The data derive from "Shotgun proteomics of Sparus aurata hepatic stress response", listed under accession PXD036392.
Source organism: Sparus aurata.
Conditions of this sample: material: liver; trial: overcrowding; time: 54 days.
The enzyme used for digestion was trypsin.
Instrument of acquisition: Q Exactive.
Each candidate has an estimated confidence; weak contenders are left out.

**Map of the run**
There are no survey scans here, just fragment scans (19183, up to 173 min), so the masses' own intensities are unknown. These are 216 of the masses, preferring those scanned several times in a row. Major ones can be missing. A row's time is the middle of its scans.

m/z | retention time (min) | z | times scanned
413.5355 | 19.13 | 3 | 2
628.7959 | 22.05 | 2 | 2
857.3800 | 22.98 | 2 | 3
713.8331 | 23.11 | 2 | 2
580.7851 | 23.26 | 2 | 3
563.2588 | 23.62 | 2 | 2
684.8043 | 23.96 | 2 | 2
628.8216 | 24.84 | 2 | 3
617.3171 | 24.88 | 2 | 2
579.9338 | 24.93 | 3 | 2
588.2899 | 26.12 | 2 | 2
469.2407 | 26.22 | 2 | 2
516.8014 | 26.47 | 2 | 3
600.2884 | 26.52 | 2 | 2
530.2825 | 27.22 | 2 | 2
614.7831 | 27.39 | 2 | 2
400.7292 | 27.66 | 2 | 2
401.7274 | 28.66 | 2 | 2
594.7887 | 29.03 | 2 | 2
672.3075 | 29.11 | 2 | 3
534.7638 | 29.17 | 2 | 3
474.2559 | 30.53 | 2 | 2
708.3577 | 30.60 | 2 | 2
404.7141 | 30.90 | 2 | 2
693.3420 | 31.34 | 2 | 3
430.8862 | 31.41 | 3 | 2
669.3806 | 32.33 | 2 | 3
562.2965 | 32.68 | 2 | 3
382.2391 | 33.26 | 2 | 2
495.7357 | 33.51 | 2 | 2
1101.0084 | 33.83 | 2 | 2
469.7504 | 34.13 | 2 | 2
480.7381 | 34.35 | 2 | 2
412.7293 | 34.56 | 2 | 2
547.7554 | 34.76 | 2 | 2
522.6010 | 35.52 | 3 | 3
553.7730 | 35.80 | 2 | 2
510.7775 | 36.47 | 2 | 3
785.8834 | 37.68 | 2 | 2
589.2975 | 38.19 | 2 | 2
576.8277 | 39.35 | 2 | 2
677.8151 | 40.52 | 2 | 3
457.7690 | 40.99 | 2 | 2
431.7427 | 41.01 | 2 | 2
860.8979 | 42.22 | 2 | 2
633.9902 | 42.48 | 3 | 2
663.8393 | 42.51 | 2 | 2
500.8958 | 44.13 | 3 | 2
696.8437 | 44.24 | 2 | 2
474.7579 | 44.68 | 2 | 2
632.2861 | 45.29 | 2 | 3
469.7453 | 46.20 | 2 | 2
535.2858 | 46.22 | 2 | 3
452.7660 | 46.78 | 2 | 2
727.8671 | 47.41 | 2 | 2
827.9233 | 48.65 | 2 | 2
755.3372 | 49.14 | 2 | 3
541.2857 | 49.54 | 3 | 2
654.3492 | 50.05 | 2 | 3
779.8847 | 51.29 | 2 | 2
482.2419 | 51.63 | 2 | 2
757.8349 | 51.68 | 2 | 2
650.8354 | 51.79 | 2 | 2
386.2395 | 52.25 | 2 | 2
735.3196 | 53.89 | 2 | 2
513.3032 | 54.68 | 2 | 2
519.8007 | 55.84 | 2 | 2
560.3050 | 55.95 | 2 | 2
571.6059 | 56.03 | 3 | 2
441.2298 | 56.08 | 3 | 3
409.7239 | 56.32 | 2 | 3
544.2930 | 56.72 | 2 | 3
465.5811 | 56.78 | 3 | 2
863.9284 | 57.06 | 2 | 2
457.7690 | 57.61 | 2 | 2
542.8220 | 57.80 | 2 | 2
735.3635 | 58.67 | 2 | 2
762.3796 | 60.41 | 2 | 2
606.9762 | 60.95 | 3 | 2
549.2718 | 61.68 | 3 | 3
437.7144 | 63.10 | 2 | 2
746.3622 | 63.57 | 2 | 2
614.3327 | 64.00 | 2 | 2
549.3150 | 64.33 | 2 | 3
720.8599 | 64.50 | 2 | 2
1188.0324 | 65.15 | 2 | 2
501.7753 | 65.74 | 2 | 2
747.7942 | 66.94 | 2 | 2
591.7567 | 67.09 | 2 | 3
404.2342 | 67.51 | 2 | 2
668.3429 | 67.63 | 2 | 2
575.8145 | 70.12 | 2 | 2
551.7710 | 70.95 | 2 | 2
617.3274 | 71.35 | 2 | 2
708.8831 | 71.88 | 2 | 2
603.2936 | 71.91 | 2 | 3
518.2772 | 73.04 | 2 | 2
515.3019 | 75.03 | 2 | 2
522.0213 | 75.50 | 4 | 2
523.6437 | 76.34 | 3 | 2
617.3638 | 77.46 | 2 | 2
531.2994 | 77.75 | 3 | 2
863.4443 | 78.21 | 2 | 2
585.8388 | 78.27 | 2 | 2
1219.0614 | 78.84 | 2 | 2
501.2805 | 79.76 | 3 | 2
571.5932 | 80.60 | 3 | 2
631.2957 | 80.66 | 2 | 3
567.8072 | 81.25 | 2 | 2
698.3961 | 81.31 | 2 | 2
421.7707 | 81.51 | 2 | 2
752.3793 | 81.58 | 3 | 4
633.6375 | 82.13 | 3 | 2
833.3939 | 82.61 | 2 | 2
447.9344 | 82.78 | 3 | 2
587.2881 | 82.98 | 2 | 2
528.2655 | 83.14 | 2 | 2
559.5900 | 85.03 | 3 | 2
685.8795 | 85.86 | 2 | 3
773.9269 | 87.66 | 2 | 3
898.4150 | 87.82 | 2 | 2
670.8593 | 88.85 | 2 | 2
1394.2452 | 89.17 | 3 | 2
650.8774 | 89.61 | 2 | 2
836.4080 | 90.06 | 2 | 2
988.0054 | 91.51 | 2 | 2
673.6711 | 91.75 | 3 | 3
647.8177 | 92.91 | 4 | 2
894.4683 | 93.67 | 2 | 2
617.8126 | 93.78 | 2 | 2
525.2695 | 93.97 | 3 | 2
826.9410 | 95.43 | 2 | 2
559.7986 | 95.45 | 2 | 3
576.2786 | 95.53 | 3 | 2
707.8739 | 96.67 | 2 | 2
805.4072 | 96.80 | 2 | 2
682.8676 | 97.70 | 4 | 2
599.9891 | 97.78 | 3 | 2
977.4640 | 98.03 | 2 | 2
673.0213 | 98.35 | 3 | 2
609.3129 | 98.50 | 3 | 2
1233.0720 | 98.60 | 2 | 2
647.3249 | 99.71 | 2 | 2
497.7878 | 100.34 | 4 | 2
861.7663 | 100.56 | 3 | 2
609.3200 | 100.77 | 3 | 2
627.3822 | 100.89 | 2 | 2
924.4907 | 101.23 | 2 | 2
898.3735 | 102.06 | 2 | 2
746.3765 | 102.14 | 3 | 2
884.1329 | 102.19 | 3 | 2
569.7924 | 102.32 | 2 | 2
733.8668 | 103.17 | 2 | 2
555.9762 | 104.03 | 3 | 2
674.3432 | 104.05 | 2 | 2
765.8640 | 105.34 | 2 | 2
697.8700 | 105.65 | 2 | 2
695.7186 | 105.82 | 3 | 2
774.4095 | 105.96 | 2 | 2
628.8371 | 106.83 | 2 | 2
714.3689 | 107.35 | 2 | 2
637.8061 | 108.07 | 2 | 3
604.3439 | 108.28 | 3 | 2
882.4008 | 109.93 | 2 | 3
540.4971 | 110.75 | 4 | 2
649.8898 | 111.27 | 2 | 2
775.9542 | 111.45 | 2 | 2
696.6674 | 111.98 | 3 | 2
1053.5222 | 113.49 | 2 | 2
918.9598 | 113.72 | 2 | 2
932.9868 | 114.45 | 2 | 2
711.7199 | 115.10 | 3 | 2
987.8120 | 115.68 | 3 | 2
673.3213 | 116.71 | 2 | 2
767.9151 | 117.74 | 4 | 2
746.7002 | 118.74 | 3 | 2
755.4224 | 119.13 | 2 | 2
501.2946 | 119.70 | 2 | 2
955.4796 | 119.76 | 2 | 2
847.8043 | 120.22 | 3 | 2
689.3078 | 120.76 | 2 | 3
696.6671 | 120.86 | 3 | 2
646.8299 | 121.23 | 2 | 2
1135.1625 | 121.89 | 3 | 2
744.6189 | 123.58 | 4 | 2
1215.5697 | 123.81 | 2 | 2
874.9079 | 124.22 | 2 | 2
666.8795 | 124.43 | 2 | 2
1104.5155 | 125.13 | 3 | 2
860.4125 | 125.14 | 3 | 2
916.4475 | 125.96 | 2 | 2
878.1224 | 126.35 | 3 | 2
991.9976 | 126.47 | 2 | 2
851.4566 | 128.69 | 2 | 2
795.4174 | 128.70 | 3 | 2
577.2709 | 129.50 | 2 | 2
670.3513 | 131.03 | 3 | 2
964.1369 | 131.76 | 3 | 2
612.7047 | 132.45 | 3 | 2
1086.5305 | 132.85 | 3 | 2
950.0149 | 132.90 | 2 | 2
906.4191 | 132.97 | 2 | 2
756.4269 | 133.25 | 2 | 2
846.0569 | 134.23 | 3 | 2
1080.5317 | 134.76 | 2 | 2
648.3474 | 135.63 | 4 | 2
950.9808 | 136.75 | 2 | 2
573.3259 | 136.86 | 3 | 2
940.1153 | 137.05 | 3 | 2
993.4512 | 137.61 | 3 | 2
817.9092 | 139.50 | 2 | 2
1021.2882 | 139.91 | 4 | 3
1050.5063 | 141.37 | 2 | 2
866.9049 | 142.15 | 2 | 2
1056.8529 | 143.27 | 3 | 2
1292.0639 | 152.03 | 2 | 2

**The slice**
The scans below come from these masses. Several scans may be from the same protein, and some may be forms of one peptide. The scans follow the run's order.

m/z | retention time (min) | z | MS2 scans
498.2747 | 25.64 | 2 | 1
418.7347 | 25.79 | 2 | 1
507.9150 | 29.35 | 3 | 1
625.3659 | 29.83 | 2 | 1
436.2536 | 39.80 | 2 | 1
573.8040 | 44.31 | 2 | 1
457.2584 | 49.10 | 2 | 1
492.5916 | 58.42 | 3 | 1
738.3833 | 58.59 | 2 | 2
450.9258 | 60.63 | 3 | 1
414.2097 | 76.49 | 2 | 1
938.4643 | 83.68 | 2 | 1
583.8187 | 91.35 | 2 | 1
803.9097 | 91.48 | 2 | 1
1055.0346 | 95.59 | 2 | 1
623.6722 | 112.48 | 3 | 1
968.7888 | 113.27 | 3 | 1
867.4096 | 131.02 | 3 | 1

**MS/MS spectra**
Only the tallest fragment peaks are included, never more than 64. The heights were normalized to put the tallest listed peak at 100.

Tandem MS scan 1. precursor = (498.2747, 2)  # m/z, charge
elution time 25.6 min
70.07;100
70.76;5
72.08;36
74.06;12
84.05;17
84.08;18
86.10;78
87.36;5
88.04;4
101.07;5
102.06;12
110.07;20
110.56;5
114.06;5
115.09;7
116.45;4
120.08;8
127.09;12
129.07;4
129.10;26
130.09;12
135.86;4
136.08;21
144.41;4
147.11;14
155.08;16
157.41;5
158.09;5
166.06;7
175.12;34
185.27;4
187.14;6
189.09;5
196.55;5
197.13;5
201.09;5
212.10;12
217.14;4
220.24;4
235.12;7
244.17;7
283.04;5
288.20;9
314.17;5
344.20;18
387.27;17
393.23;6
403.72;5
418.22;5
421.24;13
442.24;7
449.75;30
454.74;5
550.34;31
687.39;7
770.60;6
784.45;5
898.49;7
Best candidate: PGGPHYVLR, probability 0.99
Protein: L-glutamate gamma-semialdehyde dehydrogenase (ALDH4A1, A0A671VPN3)
Assignments:
P immonium: 70.07
V immonium: 72.08
L/I immonium: 86.10
H immonium: 110.07
a2: 127.09
Y immonium: 136.08
b2: 155.08
y1-NH3: 158.09
y1: 175.12
b3: 212.10
internal-PH: 235.12
y2: 288.20
y5 2+: 344.20
y3: 387.27
y7 2+: 421.24
y8 2+: 449.75
y4: 550.34
y5: 687.39
y6: 784.45
y8: 898.49

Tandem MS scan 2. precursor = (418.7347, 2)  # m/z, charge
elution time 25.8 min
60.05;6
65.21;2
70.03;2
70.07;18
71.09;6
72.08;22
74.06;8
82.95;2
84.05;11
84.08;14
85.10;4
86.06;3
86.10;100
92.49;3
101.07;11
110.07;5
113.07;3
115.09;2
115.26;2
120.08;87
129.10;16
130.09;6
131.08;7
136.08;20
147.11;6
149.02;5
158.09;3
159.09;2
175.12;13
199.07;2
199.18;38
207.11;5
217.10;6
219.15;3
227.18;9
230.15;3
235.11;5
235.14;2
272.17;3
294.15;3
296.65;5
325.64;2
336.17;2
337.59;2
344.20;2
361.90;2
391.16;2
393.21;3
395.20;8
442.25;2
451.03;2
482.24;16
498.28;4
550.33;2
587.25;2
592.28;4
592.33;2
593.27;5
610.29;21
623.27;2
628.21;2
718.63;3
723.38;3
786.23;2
Best candidate: LLQSGYR, probability 0.85; alternatively another sequence or form, probability 0.15
Protein: STEAP family member 4 (STEAP4, A0A671TTR3)
Assignments:
S immonium: 60.05
Q-NH3 immonium: 84.05
L/I immonium: 86.10
Q immonium: 101.07
Y immonium: 136.08
y1-NH3: 158.09
y1: 175.12
a2: 199.18
b2: 227.18
y5-H2O 2+: 296.65
y3: 395.20
y4: 482.24
y5-H2O: 592.28
y5-NH3: 593.27
y5: 610.29
y6: 723.38

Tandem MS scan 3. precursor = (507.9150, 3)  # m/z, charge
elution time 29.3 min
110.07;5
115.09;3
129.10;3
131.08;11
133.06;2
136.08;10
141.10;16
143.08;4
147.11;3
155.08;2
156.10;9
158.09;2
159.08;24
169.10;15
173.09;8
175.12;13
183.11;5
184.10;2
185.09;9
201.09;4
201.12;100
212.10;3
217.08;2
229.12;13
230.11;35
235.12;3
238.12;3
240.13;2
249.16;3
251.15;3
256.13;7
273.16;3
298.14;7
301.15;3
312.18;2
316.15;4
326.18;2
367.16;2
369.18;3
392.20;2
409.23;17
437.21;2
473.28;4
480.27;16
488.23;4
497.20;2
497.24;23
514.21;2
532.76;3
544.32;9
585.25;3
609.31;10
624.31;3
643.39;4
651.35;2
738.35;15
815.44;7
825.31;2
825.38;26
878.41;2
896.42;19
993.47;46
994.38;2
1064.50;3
Best candidate: DISAAAPASEEAPHR, probability 0.99
Protein: Lectin, mannose-binding, 1 (LMAN1, A0A671VHL7)
Assignments:
H immonium: 110.07
internal-AA-CO: 115.09
internal-SA-CO: 131.08
internal-AP-CO: 141.10
internal-AA: 143.08
y1-NH3: 158.09
internal-SA: 159.08
internal-AP: 169.10
internal-EA-CO: 173.09
y1: 175.12
internal-EA: 201.09
a2: 201.12
internal-SAA-H2O: 212.10
internal-SE: 217.08
b2: 229.12
internal-SAA: 230.11
internal-PH: 235.12
internal-PAS-H2O: 238.12
internal-AAP: 240.13
internal-PAS: 256.13
b3-H2O: 298.14
internal-SAAA: 301.15
y2: 312.18
b3: 316.15
b4-H2O: 369.18
y3-NH3: 392.20
y3: 409.23
y4: 480.27
y9-H2O 2+: 488.23
y9 2+: 497.24
internal-PASEE: 514.21
y10 2+: 532.76
internal-PASEEA: 585.25
y5: 609.31
y6: 738.35
y7: 825.38
y8-H2O: 878.41
y8: 896.42
y9: 993.47
y10: 1064.50

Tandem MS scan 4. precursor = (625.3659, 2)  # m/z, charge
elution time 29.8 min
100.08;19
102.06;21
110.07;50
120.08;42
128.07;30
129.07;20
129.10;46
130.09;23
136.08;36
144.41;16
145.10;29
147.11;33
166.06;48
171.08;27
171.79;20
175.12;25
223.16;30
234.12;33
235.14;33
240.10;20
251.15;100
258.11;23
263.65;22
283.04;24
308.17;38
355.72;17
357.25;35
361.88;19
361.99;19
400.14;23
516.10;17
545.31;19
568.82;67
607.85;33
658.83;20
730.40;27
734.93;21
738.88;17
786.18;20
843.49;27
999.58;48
Best candidate: LHGVITGSQPIK, probability 0.99
Protein: Myosin, light chain kinase 5 (mylk5, A0A671XSJ6)
Assignments:
H immonium: 110.07
y1-H2O: 129.10
y1-NH3: 130.09
y1: 147.11
a2: 223.16
b2: 251.15
b3: 308.17
y3: 357.25
y11 2+: 568.82
y7: 730.40
y8: 843.49
y10: 999.58

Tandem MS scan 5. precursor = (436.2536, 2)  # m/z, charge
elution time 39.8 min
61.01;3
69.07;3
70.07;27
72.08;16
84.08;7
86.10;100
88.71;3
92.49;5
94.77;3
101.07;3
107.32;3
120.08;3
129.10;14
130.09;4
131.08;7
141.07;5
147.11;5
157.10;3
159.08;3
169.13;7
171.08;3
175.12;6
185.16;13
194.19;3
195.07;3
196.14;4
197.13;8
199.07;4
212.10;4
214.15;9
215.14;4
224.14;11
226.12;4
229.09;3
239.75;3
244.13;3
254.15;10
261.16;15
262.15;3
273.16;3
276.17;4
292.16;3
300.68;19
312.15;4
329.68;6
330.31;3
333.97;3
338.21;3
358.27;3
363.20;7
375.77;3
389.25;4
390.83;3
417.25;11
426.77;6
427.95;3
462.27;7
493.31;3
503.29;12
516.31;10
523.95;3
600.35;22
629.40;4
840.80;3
Best candidate: GTLPNITR, probability 0.99
Protein: Dicarboxylate carrier UCP2 (UCP1, A0A671VW90)
Assignments:
P immonium: 70.07
L/I immonium: 86.10
a2: 131.08
b2-H2O: 141.07
b2: 159.08
y1: 175.12
internal-TL-H2O: 197.13
internal-PN: 212.10
internal-TL: 215.14
b3-H2O: 254.15
y2: 276.17
y5-NH3 2+: 292.16
y5 2+: 300.68
y3: 389.25
y4: 503.29
y5: 600.35

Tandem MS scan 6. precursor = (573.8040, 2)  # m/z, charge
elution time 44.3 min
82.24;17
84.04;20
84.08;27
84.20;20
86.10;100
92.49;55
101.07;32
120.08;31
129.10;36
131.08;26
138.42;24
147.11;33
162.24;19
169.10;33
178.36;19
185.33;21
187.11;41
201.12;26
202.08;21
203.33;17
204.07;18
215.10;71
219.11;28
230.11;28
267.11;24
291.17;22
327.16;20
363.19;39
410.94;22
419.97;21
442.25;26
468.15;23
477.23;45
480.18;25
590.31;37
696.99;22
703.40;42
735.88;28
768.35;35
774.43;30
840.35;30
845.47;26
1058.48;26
Best candidate: VDSAALLNSEK, probability 0.99
Protein: Phenazine biosynthesis like protein domain containing (PBLD, A0A671YQH4)
Assignments:
E-H2O immonium: 84.04
K-NH3 immonium: 84.08
L/I immonium: 86.10
y1-H2O: 129.10
y1: 147.11
a2: 187.11
b2: 215.10
internal-SAA: 230.11
y3: 363.19
y4: 477.23
y5: 590.31
y6: 703.40
y7: 774.43
y8: 845.47

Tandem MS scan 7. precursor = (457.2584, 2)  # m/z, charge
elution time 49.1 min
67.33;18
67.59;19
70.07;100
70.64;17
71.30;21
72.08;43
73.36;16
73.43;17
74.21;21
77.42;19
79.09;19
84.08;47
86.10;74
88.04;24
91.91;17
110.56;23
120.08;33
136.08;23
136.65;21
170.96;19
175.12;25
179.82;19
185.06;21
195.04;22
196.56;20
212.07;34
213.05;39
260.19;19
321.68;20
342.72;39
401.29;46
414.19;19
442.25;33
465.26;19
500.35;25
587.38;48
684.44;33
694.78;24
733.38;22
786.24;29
Best candidate: DNPSVLIR, probability 0.99
Protein: Dicarboxylate carrier UCP2 (UCP1, A0A671VW90)
Assignments:
P immonium: 70.07
V immonium: 72.08
L/I immonium: 86.10
a1: 88.04
y1: 175.12
b2-H2O: 212.07
b2-NH3: 213.05
y6 2+: 342.72
y3: 401.29
y4: 500.35
y5: 587.38
y6: 684.44

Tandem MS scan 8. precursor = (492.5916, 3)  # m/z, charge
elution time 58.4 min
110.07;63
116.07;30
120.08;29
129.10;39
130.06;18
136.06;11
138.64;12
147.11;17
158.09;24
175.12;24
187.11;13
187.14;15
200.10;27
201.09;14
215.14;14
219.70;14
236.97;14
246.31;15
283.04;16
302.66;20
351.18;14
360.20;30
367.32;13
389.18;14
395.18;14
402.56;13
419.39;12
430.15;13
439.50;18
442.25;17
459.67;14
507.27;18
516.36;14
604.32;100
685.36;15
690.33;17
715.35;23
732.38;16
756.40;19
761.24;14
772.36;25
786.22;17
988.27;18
Best candidate: STGSIVAQQPFGGAR, probability 0.90
Protein: L-glutamate gamma-semialdehyde dehydrogenase (ALDH4A1, A0A671VPN3)
Assignments:
F immonium: 120.08
y1-NH3: 158.09
y1: 175.12
y6 2+: 302.66
y4: 360.20
y5: 507.27
y6: 604.32
y7-NH3: 715.35
y7: 732.38

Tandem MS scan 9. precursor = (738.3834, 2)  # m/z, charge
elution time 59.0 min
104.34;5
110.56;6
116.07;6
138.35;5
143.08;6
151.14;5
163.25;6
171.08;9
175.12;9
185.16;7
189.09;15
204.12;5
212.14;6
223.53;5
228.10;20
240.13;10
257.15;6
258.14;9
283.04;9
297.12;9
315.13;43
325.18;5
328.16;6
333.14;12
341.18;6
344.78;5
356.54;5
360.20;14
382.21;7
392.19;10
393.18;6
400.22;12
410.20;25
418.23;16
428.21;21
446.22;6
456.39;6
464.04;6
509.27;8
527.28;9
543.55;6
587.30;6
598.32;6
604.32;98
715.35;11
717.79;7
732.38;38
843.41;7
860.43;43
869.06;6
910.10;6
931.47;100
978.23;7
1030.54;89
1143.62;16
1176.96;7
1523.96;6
Same neutral mass as scan 8, at another charge. Shared peaks include scan 8's y1, y4, y6 and y7.
Best candidate: STGSIVAQQPFGGAR, probability 0.99
Protein: L-glutamate gamma-semialdehyde dehydrogenase (ALDH4A1, A0A671VPN3)
Assignments:
b2-H2O: 171.08
y1: 175.12
b2: 189.09
b3-H2O: 228.10
internal-GSI-H2O: 240.13
internal-GSI: 258.14
b4-H2O: 315.13
internal-AQQ: 328.16
b4: 333.14
y4: 360.20
a5: 418.23
b5-H2O: 428.21
b5: 446.22
b6-H2O: 527.28
y6-NH3: 587.30
b7-H2O: 598.32
y6: 604.32
y7-NH3: 715.35
y7: 732.38
y8-NH3: 843.41
y8: 860.43
y9: 931.47
y10: 1030.54
y11: 1143.62

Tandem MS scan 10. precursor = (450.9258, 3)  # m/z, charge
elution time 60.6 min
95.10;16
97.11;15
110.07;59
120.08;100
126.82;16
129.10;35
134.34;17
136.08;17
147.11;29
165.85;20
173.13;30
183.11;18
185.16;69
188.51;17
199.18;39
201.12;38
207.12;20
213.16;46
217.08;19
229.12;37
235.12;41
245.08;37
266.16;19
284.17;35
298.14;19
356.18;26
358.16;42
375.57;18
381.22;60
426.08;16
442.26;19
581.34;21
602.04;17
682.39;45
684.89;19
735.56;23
Best candidate: VLLDEVTVTPHK, probability 0.99
Protein: Uncharacterized protein (A0A671XY04)
Assignments:
H immonium: 110.07
y1-H2O: 129.10
y1: 147.11
a2: 185.16
b2: 213.16
y2-H2O: 266.16
y2: 284.17
internal-LDE: 358.16
y3: 381.22
y5: 581.34
y6: 682.39

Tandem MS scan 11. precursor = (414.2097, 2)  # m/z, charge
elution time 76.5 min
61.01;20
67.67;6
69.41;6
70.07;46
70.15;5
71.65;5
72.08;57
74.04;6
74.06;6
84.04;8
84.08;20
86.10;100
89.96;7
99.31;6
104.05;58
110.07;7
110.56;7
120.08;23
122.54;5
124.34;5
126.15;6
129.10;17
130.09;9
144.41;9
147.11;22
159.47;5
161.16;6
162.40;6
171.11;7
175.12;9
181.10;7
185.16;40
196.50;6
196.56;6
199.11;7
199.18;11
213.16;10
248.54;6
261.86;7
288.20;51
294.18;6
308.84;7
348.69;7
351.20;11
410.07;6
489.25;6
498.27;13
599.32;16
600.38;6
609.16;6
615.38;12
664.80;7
Best candidate: MPTFGFK, probability 0.99
Protein: AHNAK nucleoprotein (AHNAK, A0A671VWS5)
Assignments:
P immonium: 70.07
T immonium: 74.06
K-NH3 immonium: 84.08
M immonium: 104.05
F immonium: 120.08
y1-H2O: 129.10
y1-NH3: 130.09
y1: 147.11
y2: 294.18
y6 2+: 348.69
y3: 351.20
y4: 498.27
y5: 599.32

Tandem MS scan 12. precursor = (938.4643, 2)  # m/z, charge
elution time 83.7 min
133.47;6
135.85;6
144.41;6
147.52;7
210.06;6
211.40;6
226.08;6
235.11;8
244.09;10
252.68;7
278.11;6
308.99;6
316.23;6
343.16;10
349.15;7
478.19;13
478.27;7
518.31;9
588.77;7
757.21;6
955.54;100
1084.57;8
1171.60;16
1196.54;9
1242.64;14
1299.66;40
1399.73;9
Best candidate: AYNEVGASEPGPVSPVFR, probability 0.99
Protein: Myosin, light chain kinase 5 (mylk5, A0A671XSJ6)
Assignments:
internal-NE-H2O: 226.08
b2: 235.11
internal-NE: 244.09
internal-YN: 278.11
internal-NEV: 343.16
b3: 349.15
b4: 478.19
y9 2+: 478.27
y4: 518.31
y9: 955.54
y10: 1084.57
y11: 1171.60
y12: 1242.64
y13: 1299.66

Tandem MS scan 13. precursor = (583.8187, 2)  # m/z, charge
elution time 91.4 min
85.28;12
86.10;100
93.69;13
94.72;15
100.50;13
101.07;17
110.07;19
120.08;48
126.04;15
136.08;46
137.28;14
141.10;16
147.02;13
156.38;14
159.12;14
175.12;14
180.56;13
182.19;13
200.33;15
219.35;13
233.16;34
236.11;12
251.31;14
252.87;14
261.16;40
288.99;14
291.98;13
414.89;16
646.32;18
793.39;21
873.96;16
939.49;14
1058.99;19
Best candidate: FLLFTQQNR, probability 0.98
Protein: Triacylglycerol lipase (PNLIPRP2, A0A671UH29)
Assignments:
L/I immonium: 86.10
Q immonium: 101.07
F immonium: 120.08
y1: 175.12
a2: 233.16
b2: 261.16
y5: 646.32
y6: 793.39

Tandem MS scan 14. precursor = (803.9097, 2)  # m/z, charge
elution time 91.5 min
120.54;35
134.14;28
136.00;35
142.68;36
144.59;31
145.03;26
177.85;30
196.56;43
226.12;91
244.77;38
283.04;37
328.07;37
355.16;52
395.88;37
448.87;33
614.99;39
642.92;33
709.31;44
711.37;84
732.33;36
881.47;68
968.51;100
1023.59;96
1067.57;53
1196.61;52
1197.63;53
Best candidate: GQPQEVSPDVYFIK, probability 0.90
Protein: Ubiquitin carboxyl-terminal hydrolase (UCHL3, A0A2R2YUM4)
Assignments:
internal-PQE: 355.16
b7-NH3: 709.31
y12 2+: 711.37
y7: 881.47
y8: 968.51
y9: 1067.57
y10: 1196.61

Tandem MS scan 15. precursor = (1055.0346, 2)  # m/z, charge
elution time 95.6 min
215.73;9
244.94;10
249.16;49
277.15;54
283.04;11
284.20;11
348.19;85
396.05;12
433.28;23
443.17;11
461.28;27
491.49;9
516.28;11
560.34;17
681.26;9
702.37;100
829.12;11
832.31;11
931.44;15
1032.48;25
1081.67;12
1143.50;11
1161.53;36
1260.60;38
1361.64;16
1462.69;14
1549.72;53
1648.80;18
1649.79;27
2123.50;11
Best candidate: YIAIVSTTVETNDPESEIK, probability 0.99
Protein: Rab GDP dissociation inhibitor (GDI2, A0A671WSN2)
Assignments:
a2: 249.16
b2: 277.15
internal-AIV: 284.20
b3: 348.19
a4: 433.28
internal-PESE: 443.17
b4: 461.28
b5: 560.34
y6: 702.37
y8: 931.44
y9: 1032.48
y10: 1161.53
y11: 1260.60
y12: 1361.64
y13: 1462.69
y14: 1549.72
y15: 1648.80

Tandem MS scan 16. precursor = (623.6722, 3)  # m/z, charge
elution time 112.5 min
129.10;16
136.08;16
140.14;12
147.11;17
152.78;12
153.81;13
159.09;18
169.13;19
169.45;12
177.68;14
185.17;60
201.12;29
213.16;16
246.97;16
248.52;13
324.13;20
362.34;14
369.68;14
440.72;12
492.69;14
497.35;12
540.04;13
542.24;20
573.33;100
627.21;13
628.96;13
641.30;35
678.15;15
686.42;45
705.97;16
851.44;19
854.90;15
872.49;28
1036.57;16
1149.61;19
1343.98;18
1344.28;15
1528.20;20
Best candidate: IVEIQHNYWIGLVER, probability 0.90
Protein: Asialoglycoprotein receptor-like 1 (LOC115581781, A0A671X8R6)
Assignments:
Y immonium: 136.08
W immonium: 159.09
a2: 185.17
b2: 213.16
y5: 573.33
y6: 686.42
y7: 872.49
y9: 1149.61

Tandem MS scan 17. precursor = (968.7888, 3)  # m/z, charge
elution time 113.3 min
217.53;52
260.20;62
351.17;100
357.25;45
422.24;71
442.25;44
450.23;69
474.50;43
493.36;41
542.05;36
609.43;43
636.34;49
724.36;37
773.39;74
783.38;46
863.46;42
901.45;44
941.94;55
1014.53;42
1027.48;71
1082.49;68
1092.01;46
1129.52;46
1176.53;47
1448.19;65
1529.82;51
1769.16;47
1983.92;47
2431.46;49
Best candidate: (pyro)-QIGSVQQQGNAGGMGTYETIQHFNDIK, probability 0.90
Protein: Lectin, mannose-binding, 1 (LMAN1, A0A671VHL7)
Assignments:
y2: 260.20
b4-H2O: 351.17
b5-H2O: 450.23
y5: 636.34
b7: 724.36
y6: 773.39
y13 2+: 783.38
y7: 901.45
y8: 1014.53
y20-NH3 2+: 1082.49

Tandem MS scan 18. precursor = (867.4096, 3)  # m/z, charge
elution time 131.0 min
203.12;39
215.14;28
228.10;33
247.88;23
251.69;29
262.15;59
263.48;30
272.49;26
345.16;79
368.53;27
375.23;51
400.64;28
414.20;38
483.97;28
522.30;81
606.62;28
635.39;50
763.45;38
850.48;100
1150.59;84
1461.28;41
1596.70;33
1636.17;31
Best candidate: MVNISEQFGPTDMGNESQIFISR, probability 0.90
Protein: Rab GDP dissociation inhibitor (GDI2, A0A671WSN2)
Assignments:
a2: 203.12
y2: 262.15
b3: 345.16
y3: 375.23
y4: 522.30
y5: 635.39
y6: 763.45
y7: 850.48
y10: 1150.59

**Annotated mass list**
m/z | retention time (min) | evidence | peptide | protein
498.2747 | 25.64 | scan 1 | PGGPHYVLR | ALDH4A1
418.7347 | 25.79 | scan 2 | LLQSGYR | STEAP4
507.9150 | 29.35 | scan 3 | DISAAAPASEEAPHR | LMAN1
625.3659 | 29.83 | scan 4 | LHGVITGSQPIK | mylk5
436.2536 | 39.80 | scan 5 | GTLPNITR | UCP1
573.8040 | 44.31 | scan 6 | VDSAALLNSEK | PBLD
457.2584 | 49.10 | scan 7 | DNPSVLIR | UCP1
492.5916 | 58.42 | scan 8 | STGSIVAQQPFGGAR | ALDH4A1
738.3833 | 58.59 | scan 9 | STGSIVAQQPFGGAR | ALDH4A1
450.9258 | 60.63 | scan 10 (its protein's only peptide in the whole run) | VLLDEVTVTPHK | Uncharacterized protein (A0A671XY04) (rests on one peptide)
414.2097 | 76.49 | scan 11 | MPTFGFK | AHNAK
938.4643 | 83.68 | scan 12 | AYNEVGASEPGPVSPVFR | mylk5
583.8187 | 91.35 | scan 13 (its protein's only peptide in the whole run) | FLLFTQQNR | PNLIPRP2 (rests on one peptide)
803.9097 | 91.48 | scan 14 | GQPQEVSPDVYFIK | UCHL3
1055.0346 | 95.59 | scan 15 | YIAIVSTTVETNDPESEIK | GDI2
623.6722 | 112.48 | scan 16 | IVEIQHNYWIGLVER | Asialoglycoprotein receptor-like 1 (A0A671X8R6)
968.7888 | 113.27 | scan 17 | (pyro)-QIGSVQQQGNAGGMGTYETIQHFNDIK | LMAN1
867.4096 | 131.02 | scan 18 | MVNISEQFGPTDMGNESQIFISR | GDI2

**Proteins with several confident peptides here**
- Scans 1, 8 and 9: 2 peptides of L-glutamate gamma-semialdehyde dehydrogenase (ALDH4A1, A0A671VPN3). These scans cover residues 291-305 and 313-321 of its 344 residues.
- Scans 3 and 17: 2 peptides of Lectin, mannose-binding, 1 (LMAN1, A0A671VHL7). These scans cover residues 32-46 and 419-445 of its 515 residues.
- Scans 4 and 12: 2 peptides of Myosin, light chain kinase 5 (mylk5, A0A671XSJ6). These scans cover residues 74-85 and 391-408 of its 869 residues.
- Scans 5 and 7: 2 peptides of Dicarboxylate carrier UCP2 (UCP1, A0A671VW90). These scans cover residues 108-115 and 175-182 of its 306 residues.
- Scans 15 and 18: 2 peptides of Rab GDP dissociation inhibitor (GDI2, A0A671WSN2). These scans cover residues 349-367 and 380-402 of its 446 residues.